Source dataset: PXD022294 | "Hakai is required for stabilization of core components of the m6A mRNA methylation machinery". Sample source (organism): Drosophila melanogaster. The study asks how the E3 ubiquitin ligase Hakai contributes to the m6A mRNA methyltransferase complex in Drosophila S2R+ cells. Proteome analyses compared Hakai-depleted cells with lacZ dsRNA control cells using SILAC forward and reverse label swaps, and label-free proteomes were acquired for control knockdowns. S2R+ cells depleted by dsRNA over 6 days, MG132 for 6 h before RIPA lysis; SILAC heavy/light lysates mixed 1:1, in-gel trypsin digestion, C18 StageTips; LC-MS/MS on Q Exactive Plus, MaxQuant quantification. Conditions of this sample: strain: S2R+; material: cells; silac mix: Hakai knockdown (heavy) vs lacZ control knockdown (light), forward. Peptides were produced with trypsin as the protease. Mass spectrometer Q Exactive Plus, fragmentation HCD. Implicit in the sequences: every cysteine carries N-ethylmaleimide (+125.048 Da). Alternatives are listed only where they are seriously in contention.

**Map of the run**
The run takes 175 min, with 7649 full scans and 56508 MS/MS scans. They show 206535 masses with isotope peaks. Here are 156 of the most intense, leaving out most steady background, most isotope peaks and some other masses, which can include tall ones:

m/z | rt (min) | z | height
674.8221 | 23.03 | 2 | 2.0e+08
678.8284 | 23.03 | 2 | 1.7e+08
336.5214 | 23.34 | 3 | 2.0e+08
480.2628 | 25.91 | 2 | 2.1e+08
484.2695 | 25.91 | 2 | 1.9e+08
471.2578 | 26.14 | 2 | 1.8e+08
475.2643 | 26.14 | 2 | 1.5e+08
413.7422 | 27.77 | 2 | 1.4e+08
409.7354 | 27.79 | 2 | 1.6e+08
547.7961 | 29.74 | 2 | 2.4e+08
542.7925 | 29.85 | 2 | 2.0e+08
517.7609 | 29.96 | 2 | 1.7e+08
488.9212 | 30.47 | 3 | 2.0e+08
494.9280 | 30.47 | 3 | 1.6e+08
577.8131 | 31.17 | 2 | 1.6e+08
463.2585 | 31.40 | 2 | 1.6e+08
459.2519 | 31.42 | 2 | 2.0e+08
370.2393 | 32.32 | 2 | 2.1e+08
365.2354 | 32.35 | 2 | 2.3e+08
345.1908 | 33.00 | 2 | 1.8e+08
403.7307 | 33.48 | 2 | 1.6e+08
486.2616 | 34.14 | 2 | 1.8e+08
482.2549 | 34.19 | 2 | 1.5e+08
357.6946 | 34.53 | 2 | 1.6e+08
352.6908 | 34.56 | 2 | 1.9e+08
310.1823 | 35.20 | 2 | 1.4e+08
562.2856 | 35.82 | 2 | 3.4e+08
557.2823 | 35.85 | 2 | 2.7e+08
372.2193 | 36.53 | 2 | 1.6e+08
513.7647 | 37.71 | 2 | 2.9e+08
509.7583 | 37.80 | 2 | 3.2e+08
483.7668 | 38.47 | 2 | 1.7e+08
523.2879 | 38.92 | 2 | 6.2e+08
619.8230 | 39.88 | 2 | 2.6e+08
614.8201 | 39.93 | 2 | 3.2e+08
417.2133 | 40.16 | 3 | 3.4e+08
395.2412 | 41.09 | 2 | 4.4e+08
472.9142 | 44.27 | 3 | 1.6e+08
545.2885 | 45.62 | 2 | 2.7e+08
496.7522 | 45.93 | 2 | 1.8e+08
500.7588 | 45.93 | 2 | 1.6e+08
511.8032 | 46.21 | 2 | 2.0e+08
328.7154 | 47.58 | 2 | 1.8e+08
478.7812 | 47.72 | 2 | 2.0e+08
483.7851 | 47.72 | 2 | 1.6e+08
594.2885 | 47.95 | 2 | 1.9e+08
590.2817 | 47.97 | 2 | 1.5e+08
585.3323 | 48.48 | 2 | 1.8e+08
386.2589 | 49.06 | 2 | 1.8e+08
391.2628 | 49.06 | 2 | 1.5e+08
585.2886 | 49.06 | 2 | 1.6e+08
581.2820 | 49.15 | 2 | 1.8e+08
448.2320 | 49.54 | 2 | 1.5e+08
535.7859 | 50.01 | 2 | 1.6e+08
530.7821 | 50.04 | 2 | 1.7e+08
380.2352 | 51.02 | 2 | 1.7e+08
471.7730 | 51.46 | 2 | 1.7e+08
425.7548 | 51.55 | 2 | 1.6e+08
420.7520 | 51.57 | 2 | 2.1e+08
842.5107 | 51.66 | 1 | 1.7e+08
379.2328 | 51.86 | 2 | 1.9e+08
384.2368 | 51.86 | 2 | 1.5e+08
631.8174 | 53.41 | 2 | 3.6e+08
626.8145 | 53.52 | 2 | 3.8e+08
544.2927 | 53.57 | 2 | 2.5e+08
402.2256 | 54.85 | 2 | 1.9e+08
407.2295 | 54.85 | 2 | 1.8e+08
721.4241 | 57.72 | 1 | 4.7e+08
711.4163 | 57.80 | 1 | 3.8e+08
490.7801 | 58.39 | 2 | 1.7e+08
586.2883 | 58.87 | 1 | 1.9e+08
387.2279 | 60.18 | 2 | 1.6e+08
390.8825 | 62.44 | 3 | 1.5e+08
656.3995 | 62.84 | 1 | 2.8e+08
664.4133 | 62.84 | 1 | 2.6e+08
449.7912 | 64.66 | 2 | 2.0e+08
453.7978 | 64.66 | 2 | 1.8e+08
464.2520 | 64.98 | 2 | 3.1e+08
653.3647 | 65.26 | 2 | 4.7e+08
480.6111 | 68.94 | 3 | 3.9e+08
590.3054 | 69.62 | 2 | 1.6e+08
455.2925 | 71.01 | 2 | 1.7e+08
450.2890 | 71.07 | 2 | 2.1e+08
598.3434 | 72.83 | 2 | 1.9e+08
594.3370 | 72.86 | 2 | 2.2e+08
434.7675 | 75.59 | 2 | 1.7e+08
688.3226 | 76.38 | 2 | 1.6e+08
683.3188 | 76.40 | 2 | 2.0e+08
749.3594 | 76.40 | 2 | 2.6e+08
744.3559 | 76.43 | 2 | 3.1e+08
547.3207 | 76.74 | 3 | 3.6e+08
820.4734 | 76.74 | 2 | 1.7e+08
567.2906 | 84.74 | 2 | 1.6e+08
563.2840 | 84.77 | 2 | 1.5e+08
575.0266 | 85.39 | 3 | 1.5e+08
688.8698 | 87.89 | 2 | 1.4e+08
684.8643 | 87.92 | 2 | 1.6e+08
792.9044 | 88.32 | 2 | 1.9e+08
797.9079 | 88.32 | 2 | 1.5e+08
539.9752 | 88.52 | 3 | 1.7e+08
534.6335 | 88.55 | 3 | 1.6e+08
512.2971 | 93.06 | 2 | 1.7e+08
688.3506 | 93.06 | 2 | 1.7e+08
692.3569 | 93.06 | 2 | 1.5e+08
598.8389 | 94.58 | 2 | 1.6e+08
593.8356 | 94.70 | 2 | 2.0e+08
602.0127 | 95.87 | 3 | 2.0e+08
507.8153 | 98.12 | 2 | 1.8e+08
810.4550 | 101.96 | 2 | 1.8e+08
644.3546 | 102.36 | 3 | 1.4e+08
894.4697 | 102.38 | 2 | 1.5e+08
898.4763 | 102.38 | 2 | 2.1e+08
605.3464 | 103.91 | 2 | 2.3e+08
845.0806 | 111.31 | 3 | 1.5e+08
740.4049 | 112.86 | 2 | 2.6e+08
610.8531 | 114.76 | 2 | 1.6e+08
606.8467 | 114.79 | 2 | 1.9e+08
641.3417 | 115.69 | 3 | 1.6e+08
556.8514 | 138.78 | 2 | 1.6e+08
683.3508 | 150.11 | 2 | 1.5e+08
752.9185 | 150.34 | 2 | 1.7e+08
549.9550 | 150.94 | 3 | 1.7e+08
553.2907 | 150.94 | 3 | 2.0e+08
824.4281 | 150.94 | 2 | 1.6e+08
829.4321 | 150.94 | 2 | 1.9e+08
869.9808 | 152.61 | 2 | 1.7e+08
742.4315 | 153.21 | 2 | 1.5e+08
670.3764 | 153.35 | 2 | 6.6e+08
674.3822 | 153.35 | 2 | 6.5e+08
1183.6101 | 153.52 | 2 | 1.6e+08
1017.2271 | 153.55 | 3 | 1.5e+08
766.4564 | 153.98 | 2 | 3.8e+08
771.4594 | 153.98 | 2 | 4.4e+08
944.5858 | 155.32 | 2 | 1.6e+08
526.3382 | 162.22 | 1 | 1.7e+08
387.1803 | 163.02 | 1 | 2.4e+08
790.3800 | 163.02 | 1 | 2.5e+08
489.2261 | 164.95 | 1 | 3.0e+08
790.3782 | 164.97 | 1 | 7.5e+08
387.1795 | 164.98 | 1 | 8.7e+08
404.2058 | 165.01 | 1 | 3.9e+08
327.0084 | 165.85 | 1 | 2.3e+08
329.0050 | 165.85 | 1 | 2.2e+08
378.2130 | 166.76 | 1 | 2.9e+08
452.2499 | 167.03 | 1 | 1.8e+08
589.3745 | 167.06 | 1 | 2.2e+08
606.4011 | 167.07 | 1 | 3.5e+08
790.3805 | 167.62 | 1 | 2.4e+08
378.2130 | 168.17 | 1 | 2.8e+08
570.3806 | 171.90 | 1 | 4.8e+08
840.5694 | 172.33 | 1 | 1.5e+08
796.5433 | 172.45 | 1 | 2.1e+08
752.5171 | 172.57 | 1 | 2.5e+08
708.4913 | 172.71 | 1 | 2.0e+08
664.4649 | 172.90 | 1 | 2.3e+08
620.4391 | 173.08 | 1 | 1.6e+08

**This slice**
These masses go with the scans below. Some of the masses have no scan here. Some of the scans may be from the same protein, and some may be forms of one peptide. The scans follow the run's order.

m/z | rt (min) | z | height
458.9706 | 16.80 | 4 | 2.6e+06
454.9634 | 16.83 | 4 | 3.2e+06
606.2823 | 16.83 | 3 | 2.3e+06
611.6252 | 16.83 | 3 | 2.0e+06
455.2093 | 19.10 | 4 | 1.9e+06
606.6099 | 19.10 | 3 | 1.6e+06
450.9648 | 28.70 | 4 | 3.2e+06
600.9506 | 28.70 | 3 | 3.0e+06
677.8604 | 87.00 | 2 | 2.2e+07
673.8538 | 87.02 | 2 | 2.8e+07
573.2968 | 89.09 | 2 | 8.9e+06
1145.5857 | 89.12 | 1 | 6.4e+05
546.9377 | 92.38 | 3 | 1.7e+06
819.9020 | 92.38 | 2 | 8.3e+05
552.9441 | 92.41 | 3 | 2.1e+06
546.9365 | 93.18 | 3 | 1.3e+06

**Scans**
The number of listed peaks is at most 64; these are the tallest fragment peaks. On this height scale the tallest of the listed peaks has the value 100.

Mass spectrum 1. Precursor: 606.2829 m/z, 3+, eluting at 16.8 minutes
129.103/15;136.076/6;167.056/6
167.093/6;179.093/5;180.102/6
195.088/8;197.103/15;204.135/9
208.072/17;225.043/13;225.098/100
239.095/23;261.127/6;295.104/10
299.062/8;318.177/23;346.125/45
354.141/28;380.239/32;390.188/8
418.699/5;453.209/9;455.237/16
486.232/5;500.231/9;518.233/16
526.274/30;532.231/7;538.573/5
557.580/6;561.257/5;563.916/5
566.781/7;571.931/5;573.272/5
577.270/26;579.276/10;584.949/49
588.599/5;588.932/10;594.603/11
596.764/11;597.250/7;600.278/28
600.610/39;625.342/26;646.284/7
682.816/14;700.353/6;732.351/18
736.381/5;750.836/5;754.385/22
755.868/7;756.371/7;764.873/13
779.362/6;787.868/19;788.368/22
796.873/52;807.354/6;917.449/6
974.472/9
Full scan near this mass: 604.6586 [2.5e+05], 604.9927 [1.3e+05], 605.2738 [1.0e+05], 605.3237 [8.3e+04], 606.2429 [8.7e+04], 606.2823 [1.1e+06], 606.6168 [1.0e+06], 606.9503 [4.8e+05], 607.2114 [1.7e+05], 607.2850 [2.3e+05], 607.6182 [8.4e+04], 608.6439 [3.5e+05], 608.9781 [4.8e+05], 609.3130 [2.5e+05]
Likeliest peptide: SHEVKDM[+15.9949]GYEVAHNGK (firm)
Protein: protein-serine/threonine phosphatase (PpD3, Q9VH81)
Annotated peaks: 225.10 -> b2, 796.87 -> y14++, 584.95 -> prec-CH4SO+++, 600.61 -> prec-NH3+++, 526.27 -> y5, 600.28 -> prec-H2O+++, 354.14 -> b3, 577.27 -> y15+++, 625.34 -> y6, 318.18 -> y3, 788.37 -> y14-H2O++ 13C, 754.39 -> y7, 787.87 -> y14-H2O++, 732.35 -> y13++, 455.24 -> y4, 197.10 -> a2, 129.10 -> y1-H2O, 682.82 -> y12++, 764.87 -> y14-CH4SO++, 453.21 -> b4, 204.14 -> y2, 974.47 -> y9, 532.23 -> b9++, 646.28 -> b11++, 136.08 -> Y immonium, 917.45 -> y8, 807.35 -> b14++, 700.35 -> y13-CH4SO++, 736.38 -> y7-H2O, 561.26 -> y10++

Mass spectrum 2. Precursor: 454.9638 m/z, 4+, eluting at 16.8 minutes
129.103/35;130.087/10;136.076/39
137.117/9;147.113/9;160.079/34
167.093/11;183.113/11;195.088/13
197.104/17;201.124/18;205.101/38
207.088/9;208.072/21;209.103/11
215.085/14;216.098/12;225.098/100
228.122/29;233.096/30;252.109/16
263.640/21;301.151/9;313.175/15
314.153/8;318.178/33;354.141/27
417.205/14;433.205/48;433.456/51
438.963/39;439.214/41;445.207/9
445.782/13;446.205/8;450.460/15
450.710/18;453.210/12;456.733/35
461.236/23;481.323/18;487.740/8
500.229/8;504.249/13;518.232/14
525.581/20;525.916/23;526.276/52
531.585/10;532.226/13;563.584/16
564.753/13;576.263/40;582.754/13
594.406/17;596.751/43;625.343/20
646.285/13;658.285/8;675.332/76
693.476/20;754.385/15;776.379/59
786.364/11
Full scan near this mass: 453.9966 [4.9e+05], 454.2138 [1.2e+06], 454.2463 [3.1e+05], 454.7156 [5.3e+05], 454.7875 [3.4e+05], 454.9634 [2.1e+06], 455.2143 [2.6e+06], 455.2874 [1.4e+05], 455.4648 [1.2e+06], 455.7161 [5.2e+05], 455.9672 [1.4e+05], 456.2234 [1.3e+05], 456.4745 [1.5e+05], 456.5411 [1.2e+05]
The same neutral mass as scan 1, in a different charge state and at about the same time. Shared peaks include that scan's b3, b4, b9++, b11++, y3, y5, y6 and y7.
Likeliest peptide: SHEVKDM[+15.9949]GYEVAHNGK (firm)
Protein: protein-serine/threonine phosphatase (PpD3, Q9VH81)
Annotated peaks: 225.10 -> b2, 526.28 -> y5, 433.46 -> y15++++ 13C, 433.21 -> y15++++, 596.75 -> b10++, 439.21 -> prec-CH4SO++++ 13C, 438.96 -> prec-CH4SO++++, 136.08 -> Y immonium, 129.10 -> y1-H2O, 318.18 -> y3, 228.12 -> y4++, 354.14 -> b3, 263.64 -> y5++, 625.34 -> y6, 450.71 -> prec-NH3++++, 197.10 -> a2, 450.46 -> prec-H2O++++, 313.18 -> y6++, 754.39 -> y7, 532.23 -> b9++, 646.29 -> b11++, 453.21 -> b4, 531.59 -> y14+++, 130.09 -> y1-NH3, 301.15 -> y3-NH3, 207.09 -> b2-H2O, 147.11 -> y1, 487.74 -> y9++

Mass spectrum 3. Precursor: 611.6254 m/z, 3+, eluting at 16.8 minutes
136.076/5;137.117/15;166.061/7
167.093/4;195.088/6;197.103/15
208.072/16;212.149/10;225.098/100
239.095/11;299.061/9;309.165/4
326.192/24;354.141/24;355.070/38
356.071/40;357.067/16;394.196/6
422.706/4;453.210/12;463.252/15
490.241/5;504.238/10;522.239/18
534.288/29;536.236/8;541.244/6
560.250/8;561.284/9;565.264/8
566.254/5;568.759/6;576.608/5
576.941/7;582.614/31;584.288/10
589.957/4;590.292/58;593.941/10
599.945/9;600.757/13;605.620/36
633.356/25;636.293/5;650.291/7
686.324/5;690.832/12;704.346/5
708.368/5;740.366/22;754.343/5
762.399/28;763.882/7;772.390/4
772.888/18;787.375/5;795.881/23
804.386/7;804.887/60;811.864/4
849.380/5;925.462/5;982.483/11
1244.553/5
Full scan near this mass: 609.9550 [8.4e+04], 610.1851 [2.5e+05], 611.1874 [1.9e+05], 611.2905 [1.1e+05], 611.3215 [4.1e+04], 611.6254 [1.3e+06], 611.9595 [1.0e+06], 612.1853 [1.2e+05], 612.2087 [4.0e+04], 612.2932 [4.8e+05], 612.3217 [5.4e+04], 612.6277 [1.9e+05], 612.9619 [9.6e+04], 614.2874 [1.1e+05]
Relative to scan 1, this peptide measures about 16.03 Da heavier. Shared peaks include scan 1's b2, b3 and b4. Moved by the same mass, divided by the ion's charge: that scan's y12++ to 690.83, y13++ to 740.37, y14++ to 804.89, y15+++ to 582.61.
Likeliest peptide: SHEVK[+8.0142]DM[+15.9949]GYEVAHNGK[+8.0142] (firm)
Protein: protein-serine/threonine phosphatase (PpD3, Q9VH81)
Annotated peaks: 225.10 -> b2, 804.89 -> y14++, 590.29 -> prec-CH4SO+++, 605.62 -> prec-H2O+++, 582.61 -> y15+++, 534.29 -> y5, 762.40 -> y7, 633.36 -> y6, 354.14 -> b3, 326.19 -> y3, 795.88 -> y14-H2O++, 740.37 -> y13++, 772.89 -> y14-CH4SO++, 197.10 -> a2, 463.25 -> y4, 137.12 -> y1-H2O, 600.76 -> b10++, 690.83 -> y12++, 453.21 -> b4, 982.48 -> y9, 212.15 -> y2, 536.24 -> b9++, 565.26 -> y10++, 650.29 -> b11++, 925.46 -> y8, 136.08 -> Y immonium, 754.34 -> b13++, 708.37 -> y13-CH4SO++, 704.35 -> b6, 1244.55 -> y11, 309.17 -> y3-NH3

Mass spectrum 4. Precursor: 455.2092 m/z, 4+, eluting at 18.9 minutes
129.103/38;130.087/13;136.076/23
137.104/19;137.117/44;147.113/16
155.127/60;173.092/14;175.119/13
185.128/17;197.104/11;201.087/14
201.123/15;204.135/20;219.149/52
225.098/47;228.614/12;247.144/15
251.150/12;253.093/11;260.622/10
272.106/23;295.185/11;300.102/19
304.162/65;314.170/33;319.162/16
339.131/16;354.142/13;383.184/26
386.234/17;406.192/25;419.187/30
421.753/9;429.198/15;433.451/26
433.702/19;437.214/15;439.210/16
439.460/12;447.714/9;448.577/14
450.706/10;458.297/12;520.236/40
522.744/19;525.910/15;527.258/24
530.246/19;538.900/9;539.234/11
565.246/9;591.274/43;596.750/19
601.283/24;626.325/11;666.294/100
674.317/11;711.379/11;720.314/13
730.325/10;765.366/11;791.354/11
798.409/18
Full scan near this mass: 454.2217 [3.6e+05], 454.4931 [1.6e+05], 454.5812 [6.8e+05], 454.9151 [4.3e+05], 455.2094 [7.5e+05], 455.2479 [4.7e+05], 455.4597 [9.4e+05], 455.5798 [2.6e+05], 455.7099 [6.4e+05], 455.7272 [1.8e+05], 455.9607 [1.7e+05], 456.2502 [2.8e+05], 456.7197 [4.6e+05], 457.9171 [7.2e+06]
Relative to scan 1, the neutral mass is about 0.98 Da heavier. Recurring here: scan 1's b2, b3 and y2. Shifted by that mass: scan 1's y3 to 319.16, y5 to 527.26, y6 to 626.33.
Likeliest peptide: SHEVKDM[+15.9949]GYEVAHN[+0.9840]GK (firm)
Protein: protein-serine/threonine phosphatase (PpD3, Q9VH81)
Annotated peaks: 225.10 -> b2, 129.10 -> y1-H2O, 433.45 -> y15++++, 527.26 -> y5, 136.08 -> Y immonium, 204.14 -> y2, 433.70 -> y15++++ 13C, 596.75 -> b10++, 147.11 -> y1, 439.21 -> prec-CH4SO++++, 319.16 -> y3, 130.09 -> y1-NH3, 354.14 -> b3, 439.46 -> prec-CH4SO++++ 13C, 228.61 -> y4++, 626.33 -> y6, 197.10 -> a2, 539.23 -> b14+++ 13C, 538.90 -> b14+++

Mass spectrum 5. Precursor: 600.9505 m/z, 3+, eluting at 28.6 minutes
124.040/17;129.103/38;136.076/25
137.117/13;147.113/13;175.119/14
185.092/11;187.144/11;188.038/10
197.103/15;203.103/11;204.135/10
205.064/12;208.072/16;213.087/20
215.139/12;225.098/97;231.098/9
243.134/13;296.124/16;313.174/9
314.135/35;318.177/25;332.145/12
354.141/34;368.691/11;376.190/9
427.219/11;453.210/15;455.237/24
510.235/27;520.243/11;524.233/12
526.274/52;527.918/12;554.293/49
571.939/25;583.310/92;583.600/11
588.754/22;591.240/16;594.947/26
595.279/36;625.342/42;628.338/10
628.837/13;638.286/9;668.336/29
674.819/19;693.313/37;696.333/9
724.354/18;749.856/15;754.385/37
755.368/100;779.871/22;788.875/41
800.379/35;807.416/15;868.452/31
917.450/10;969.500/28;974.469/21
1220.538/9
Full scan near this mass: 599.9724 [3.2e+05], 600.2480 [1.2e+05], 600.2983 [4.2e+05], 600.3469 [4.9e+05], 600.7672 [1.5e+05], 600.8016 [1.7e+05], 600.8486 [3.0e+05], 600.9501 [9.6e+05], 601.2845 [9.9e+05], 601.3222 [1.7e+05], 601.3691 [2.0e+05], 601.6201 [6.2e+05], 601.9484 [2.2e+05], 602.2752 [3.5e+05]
Against scan 2, this peptide measures about 16.00 Da lighter. Recurring here: that scan's b3, b4, y1, y3, y5, y6, y6++ and y7. Shifted by that mass, divided by the ion's charge: scan 2's b9++ to 524.23, b10++ to 588.75, b11++ to 638.29.
Likeliest peptide: SHEVKDMGYEVAHNGK (firm)
Protein: protein-serine/threonine phosphatase (PpD3, Q9VH81)
Annotated peaks: 225.10 -> b2, 526.27 -> y5, 625.34 -> y6, 788.88 -> y14++, 129.10 -> y1-H2O, 754.39 -> y7, 595.28 -> prec-NH3+++, 354.14 -> b3, 668.34 -> a6, 594.95 -> prec-H2O+++, 318.18 -> y3, 136.08 -> Y immonium, 571.94 -> y15+++, 455.24 -> y4, 588.75 -> b10++, 779.87 -> y14-H2O++, 974.47 -> y9, 674.82 -> y12++, 724.35 -> y13++, 453.21 -> b4, 197.10 -> a2, 147.11 -> y1, 524.23 -> b9++, 368.69 -> y7-H2O++, 917.45 -> y8, 204.14 -> y2, 1220.54 -> y11, 696.33 -> b6, 313.17 -> y6++, 638.29 -> b11++

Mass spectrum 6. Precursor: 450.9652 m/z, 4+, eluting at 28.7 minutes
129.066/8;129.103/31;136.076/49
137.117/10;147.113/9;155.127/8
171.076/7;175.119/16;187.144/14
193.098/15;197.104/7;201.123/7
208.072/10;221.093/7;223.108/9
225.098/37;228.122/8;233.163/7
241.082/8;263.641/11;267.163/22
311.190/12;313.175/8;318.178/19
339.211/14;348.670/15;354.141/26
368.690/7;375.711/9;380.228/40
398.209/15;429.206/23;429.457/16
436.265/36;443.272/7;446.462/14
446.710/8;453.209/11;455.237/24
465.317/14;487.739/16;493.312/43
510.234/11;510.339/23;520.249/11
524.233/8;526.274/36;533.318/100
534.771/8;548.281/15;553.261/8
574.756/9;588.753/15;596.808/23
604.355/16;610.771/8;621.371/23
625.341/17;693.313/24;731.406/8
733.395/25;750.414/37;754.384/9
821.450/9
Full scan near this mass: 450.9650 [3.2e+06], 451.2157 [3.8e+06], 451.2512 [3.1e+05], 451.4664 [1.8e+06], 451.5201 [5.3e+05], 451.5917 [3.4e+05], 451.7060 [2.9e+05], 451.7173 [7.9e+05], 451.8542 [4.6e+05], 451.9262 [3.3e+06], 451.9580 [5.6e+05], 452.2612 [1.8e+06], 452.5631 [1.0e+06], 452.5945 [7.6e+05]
The same neutral mass as scan 5, in a different charge state and at about the same time. Recurring here: scan 5's b10++, y1, y3, y4, y5, y6, y6++ and y7.
Likeliest peptide: SHEVKDMGYEVAHNGK (firm)
Protein: protein-serine/threonine phosphatase (PpD3, Q9VH81)
Annotated peaks: 136.08 -> Y immonium, 225.10 -> b2, 526.27 -> y5, 129.10 -> y1-H2O, 354.14 -> b3, 455.24 -> y4, 429.21 -> y15++++, 318.18 -> y3, 625.34 -> y6, 487.74 -> y9++, 429.46 -> y15++++ 13C, 588.75 -> b10++, 348.67 -> b6++, 446.46 -> prec-H2O++++, 453.21 -> b4, 263.64 -> y5++, 754.38 -> y7, 147.11 -> y1, 553.26 -> y10++, 446.71 -> prec-NH3++++, 524.23 -> b9++, 228.12 -> y4++, 313.18 -> y6++, 610.77 -> y11++, 368.69 -> y7-H2O++, 197.10 -> a2

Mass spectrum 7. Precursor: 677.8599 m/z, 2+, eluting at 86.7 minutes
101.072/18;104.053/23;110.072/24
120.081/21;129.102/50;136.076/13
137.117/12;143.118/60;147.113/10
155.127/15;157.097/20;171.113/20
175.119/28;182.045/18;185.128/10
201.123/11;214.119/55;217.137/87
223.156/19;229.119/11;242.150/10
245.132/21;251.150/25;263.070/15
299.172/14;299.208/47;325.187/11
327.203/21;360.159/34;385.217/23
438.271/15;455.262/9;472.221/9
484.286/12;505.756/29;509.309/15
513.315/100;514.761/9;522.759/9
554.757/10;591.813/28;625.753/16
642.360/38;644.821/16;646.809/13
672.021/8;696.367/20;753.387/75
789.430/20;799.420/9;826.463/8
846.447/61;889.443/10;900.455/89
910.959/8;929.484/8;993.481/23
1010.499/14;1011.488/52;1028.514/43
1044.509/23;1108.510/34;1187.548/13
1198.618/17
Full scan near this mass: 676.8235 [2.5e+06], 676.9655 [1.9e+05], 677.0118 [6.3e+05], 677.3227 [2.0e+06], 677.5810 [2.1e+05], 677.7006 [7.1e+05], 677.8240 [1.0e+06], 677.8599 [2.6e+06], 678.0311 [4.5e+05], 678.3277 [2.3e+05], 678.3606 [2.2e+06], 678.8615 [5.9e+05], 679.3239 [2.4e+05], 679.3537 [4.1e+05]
Likeliest peptide: GVGIQFGPDVTEK[+8.0142] (firm)
Protein: protein-serine/threonine phosphatase (PpD3, Q9VH81)
Annotated peaks: 900.46 -> y8, 753.39 -> y7, 214.12 -> b3, 1011.49 -> y9-NH3, 129.10 -> a2, 299.21 -> a4, 1028.51 -> y9, 505.76 -> y9-H2O++, 385.22 -> y3, 327.20 -> b4, 120.08 -> F immonium, 157.10 -> b2, 696.37 -> y6, 101.07 -> Q immonium, 1198.62 -> y11, 155.13 -> y1, 299.17 -> internal GIQ, 1010.50 -> y9-H2O, 137.12 -> y1-H2O, 484.29 -> y4, 455.26 -> b5, 514.76 -> y9++

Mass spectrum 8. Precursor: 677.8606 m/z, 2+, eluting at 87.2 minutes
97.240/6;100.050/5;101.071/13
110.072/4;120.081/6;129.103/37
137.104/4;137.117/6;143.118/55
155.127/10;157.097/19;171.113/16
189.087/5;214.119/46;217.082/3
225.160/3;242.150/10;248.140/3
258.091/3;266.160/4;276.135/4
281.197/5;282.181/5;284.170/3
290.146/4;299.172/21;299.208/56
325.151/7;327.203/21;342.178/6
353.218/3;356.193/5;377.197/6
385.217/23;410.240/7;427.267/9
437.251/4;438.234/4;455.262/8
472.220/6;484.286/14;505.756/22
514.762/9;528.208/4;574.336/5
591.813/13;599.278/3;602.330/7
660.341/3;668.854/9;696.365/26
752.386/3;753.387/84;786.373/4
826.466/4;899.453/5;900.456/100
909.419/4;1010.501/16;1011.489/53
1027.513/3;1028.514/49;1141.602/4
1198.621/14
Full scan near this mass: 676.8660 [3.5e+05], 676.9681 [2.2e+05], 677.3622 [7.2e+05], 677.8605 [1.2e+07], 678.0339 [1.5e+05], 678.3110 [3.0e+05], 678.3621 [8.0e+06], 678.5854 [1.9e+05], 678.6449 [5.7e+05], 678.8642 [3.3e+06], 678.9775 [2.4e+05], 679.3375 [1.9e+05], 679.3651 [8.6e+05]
The same precursor as scan 7 and at about the same time. The peaks in common include scan 7's y3, y4, y6, y7, y8, y9, y9++ and y11.
Likeliest peptide: GVGIQFGPDVTEK[+8.0142] (firm)
Protein: protein-serine/threonine phosphatase (PpD3, Q9VH81)
Annotated peaks: 900.46 -> y8, 753.39 -> y7, 299.21 -> a4, 143.12 -> internal GI-CO, 1011.49 -> y9-NH3, 1028.51 -> y9, 214.12 -> b3, 129.10 -> a2, 696.37 -> y6, 385.22 -> y3, 505.76 -> y9-H2O++, 327.20 -> b4, 299.17 -> internal GIQ, 157.10 -> b2, 1010.50 -> y9-H2O, 171.11 -> internal GI, 484.29 -> y4, 1198.62 -> y11, 101.07 -> Q immonium, 155.13 -> y1, 242.15 -> internal IQ, 427.27 -> a5, 668.85 -> prec-H2O++, 514.76 -> y9++, 455.26 -> b5, 602.33 -> b6, 120.08 -> F immonium, 377.20 -> y7++, 137.12 -> y1-H2O, 574.34 -> a6, 438.23 -> b5-NH3, 266.16 -> y2-H2O, 276.14 -> internal QF, 1141.60 -> y10, 437.25 -> b5-H2O, 284.17 -> y2, 248.14 -> internal QF-CO

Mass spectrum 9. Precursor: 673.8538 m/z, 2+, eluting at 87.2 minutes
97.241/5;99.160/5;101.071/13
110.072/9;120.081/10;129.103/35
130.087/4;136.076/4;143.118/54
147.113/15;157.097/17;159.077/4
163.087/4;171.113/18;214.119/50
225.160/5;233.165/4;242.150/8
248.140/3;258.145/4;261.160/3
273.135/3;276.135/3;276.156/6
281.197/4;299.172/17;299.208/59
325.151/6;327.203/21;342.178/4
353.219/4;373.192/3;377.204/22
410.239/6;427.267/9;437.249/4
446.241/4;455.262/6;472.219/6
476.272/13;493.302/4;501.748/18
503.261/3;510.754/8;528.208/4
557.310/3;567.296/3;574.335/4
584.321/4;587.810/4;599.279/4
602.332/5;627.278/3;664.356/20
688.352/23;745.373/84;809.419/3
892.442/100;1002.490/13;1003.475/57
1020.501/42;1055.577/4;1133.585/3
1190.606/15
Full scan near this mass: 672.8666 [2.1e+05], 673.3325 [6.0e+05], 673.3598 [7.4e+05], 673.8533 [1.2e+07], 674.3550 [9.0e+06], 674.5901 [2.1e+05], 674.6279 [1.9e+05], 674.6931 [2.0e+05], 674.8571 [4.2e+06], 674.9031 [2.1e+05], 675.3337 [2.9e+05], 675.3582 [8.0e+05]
Against scan 7, this peptide measures about 8.01 Da lighter. Shared peaks include that scan's b2, b3, b4 and b5. Moved by the same mass: scan 7's y1 to 147.11, y3 to 377.20, y4 to 476.27, y6 to 688.35, y7 to 745.37.
Likeliest peptide: GVGIQFGPDVTEK (firm)
Protein: protein-serine/threonine phosphatase (PpD3, Q9VH81)
Annotated peaks: 892.44 -> y8, 745.37 -> y7, 299.21 -> a4, 1003.48 -> y9-NH3, 143.12 -> internal GI-CO, 214.12 -> b3, 1020.50 -> y9, 129.10 -> a2, 688.35 -> y6, 377.20 -> y3, 327.20 -> b4, 171.11 -> internal GI, 501.75 -> y9-H2O++, 299.17 -> internal GIQ, 157.10 -> b2, 147.11 -> y1, 1190.61 -> y11, 1002.49 -> y9-H2O, 476.27 -> y4, 101.07 -> Q immonium, 120.08 -> F immonium, 427.27 -> a5, 242.15 -> internal IQ, 510.75 -> y9++, 455.26 -> b5, 276.16 -> y2, 602.33 -> b6, 574.34 -> a6, 258.15 -> y2-H2O, 437.25 -> b5-H2O, 130.09 -> y1-NH3, 584.32 -> b6-H2O, 446.24 -> internal GIQF, 1133.59 -> y10, 567.30 -> y10++, 373.19 -> y7++, 248.14 -> internal QF-CO, 276.14 -> internal QF

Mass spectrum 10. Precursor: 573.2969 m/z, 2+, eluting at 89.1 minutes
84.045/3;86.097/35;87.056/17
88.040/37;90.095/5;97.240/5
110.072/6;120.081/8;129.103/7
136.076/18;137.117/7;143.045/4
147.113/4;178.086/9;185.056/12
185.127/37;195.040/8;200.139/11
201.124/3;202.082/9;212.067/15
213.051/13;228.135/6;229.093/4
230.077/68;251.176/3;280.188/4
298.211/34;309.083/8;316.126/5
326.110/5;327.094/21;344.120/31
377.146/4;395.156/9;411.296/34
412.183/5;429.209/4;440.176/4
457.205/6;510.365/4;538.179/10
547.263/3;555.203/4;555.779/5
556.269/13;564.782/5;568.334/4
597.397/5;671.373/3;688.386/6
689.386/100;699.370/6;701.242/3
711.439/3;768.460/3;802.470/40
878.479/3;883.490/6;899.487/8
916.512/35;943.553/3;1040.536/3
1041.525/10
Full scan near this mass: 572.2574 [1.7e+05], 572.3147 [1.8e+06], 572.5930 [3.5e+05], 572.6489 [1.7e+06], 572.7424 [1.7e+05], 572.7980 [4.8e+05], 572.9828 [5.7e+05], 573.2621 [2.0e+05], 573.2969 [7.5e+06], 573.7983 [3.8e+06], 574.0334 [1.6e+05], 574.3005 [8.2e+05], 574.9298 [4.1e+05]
Likeliest peptide: DNNLDYIIR[+10.0083] (firm)
Protein: protein-serine/threonine phosphatase (PpD3, Q9VH81)
Annotated peaks: 689.39 -> y5, 230.08 -> b2, 802.47 -> y6, 88.04 -> a1, 185.13 -> y1, 86.10 -> L/I immonium, 916.51 -> y7, 411.30 -> y3, 298.21 -> y2, 344.12 -> b3, 327.09 -> b3-NH3, 136.08 -> Y immonium, 87.06 -> N immonium, 212.07 -> b2-H2O, 213.05 -> b2-NH3, 200.14 -> internal NL-CO, 202.08 -> a2, 899.49 -> y7-NH3, 228.14 -> internal NL, 457.21 -> b4, 326.11 -> b3-H2O, 316.13 -> a3, 564.78 -> prec-NH3++, 229.09 -> internal NN, 555.20 -> b5-NH3, 429.21 -> a4, 440.18 -> b4-NH3, 671.37 -> y5-H2O

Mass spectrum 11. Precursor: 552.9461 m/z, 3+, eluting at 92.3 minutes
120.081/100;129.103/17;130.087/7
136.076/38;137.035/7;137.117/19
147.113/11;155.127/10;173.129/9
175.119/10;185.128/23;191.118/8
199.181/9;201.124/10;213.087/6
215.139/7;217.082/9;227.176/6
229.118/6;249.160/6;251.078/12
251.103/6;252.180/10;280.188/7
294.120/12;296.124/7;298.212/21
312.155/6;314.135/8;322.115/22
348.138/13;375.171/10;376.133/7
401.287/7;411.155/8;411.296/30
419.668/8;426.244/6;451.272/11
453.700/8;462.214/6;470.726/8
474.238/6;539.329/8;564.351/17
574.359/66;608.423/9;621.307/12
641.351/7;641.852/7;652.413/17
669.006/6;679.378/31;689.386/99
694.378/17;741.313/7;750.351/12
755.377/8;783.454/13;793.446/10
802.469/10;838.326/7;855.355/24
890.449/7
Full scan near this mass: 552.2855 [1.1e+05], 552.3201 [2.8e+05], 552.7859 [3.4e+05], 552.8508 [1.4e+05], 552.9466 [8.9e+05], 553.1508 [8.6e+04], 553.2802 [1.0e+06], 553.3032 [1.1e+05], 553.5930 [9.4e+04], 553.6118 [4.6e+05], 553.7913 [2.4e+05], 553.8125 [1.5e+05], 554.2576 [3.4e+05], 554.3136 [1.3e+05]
Compared with scan 10, this peptide measures about 511.24 Da heavier. Shared peaks include that scan's y1, y2, y3, y5 and y6. Shifted by that mass: scan 10's b2 to 741.31 (b5 here), b3 to 855.36 (b6 here).
Likeliest peptide: FCK[+8.0142]DNNLDYIIR[+10.0083] (firm)
Protein: protein-serine/threonine phosphatase (PpD3, Q9VH81)
Annotated peaks: 120.08 -> F immonium, 689.39 -> y5, 574.36 -> y4, 136.08 -> Y immonium, 411.30 -> y3, 855.36 -> b6, 185.13 -> y1, 298.21 -> y2, 348.14 -> a2, 802.47 -> y6, 201.12 -> internal LD-CO, 199.18 -> internal II-CO, 755.38 -> y11++, 419.67 -> b6-NH3++, 314.14 -> b4++, 376.13 -> b2, 641.85 -> y10++ 13C, 641.35 -> y10++, 838.33 -> b6-NH3, 741.31 -> b5, 227.18 -> internal II, 229.12 -> internal LD

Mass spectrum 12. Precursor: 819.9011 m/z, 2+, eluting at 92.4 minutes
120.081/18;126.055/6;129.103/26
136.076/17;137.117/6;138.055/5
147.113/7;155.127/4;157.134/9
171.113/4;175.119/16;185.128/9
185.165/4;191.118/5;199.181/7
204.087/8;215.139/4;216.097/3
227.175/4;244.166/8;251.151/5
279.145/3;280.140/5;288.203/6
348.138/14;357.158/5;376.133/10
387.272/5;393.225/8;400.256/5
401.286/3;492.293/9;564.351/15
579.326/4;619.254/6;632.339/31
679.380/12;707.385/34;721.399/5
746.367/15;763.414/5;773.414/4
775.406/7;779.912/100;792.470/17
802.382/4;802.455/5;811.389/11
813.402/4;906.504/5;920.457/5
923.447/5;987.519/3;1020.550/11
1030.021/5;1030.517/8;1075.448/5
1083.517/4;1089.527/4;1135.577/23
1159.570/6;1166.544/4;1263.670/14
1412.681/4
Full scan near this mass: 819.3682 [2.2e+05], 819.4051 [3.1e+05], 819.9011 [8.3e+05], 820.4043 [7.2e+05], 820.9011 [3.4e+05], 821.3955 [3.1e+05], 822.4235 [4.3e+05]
Relative to scan 11, this peptide measures about 18.03 Da lighter. Recurring here: that scan's b2. Moved by the same mass, divided by the ion's charge: scan 11's y10++ to 632.34, y11++ to 746.37.
Likeliest peptide: FCKDNNLDYIIR (firm)
Protein: protein-serine/threonine phosphatase (PpD3, Q9VH81)
Annotated peaks: 632.34 -> y10++, 1135.58 -> y9, 120.08 -> F immonium, 136.08 -> Y immonium, 175.12 -> y1, 564.35 -> y4, 746.37 -> y11++, 1263.67 -> y10, 348.14 -> a2, 679.38 -> y5, 811.39 -> prec-NH3++, 1020.55 -> y8, 376.13 -> b2, 619.25 -> b4, 288.20 -> y2, 1075.45 -> b8, 906.50 -> y7, 401.29 -> y3

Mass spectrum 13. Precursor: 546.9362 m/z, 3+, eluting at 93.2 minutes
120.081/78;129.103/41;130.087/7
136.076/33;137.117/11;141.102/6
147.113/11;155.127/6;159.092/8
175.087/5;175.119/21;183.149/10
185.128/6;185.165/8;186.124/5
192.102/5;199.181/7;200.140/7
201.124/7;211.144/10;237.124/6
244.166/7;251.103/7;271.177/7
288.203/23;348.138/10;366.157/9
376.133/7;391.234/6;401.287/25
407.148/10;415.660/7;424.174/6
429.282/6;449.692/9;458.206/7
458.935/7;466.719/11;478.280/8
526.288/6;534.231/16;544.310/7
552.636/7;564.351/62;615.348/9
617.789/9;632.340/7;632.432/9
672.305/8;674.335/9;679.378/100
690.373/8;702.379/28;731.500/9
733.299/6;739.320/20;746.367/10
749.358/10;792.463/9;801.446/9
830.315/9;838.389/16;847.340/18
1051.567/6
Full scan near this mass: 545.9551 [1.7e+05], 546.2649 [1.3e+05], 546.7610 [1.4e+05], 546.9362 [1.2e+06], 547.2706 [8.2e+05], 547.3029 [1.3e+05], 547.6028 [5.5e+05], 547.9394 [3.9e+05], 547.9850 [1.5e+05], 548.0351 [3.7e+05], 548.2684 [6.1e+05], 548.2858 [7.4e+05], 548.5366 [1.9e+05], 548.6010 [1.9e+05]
Same neutral mass as scan 12, at another charge. Shared peaks include that scan's b2, y1, y2, y3, y4, y5, y10++ and y11++.
Likeliest peptide: FCKDNNLDYIIR (firm)
Protein: protein-serine/threonine phosphatase (PpD3, Q9VH81)
Annotated peaks: 679.38 -> y5, 120.08 -> F immonium, 564.35 -> y4, 136.08 -> Y immonium, 401.29 -> y3, 288.20 -> y2, 175.12 -> y1, 847.34 -> b6, 746.37 -> y11++, 348.14 -> a2, 830.32 -> b6-NH3, 792.46 -> y6, 632.34 -> y10++, 376.13 -> b2, 271.18 -> y2-NH3, 415.66 -> b6-NH3++, 424.17 -> b6++, 733.30 -> b5

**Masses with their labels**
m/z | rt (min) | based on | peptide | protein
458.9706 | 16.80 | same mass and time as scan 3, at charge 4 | SHEVK[+8.0142]DM[+15.9949]GYEVAHNGK[+8.0142] | PpD3
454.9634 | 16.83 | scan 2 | SHEVKDM[+15.9949]GYEVAHNGK | PpD3
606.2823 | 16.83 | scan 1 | SHEVKDM[+15.9949]GYEVAHNGK | PpD3
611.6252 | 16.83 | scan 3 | SHEVK[+8.0142]DM[+15.9949]GYEVAHNGK[+8.0142] | PpD3
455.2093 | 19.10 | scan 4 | SHEVKDM[+15.9949]GYEVAHN[+0.9840]GK | PpD3
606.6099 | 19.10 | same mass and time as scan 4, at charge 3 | SHEVKDM[+15.9949]GYEVAHN[+0.9840]GK | PpD3
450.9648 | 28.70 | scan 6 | SHEVKDMGYEVAHNGK | PpD3
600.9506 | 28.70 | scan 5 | SHEVKDMGYEVAHNGK | PpD3
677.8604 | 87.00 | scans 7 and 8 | GVGIQFGPDVTEK[+8.0142] | PpD3
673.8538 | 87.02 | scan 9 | GVGIQFGPDVTEK | PpD3
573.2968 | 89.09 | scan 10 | DNNLDYIIR[+10.0083] | PpD3
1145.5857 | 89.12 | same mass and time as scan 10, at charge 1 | DNNLDYIIR[+10.0083] | PpD3
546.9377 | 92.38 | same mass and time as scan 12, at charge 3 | FCKDNNLDYIIR | PpD3
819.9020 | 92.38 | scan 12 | FCKDNNLDYIIR | PpD3
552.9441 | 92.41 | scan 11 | FCK[+8.0142]DNNLDYIIR[+10.0083] | PpD3
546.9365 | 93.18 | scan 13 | FCKDNNLDYIIR | PpD3

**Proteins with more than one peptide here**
- Scans 1, 2, 3, 4, 5, 6, 7, 8, 9, 10, 11, 12 and 13: 4 peptides of protein-serine/threonine phosphatase (PpD3, Q9VH81). These scans cover residues 423-463 of its 520 residues.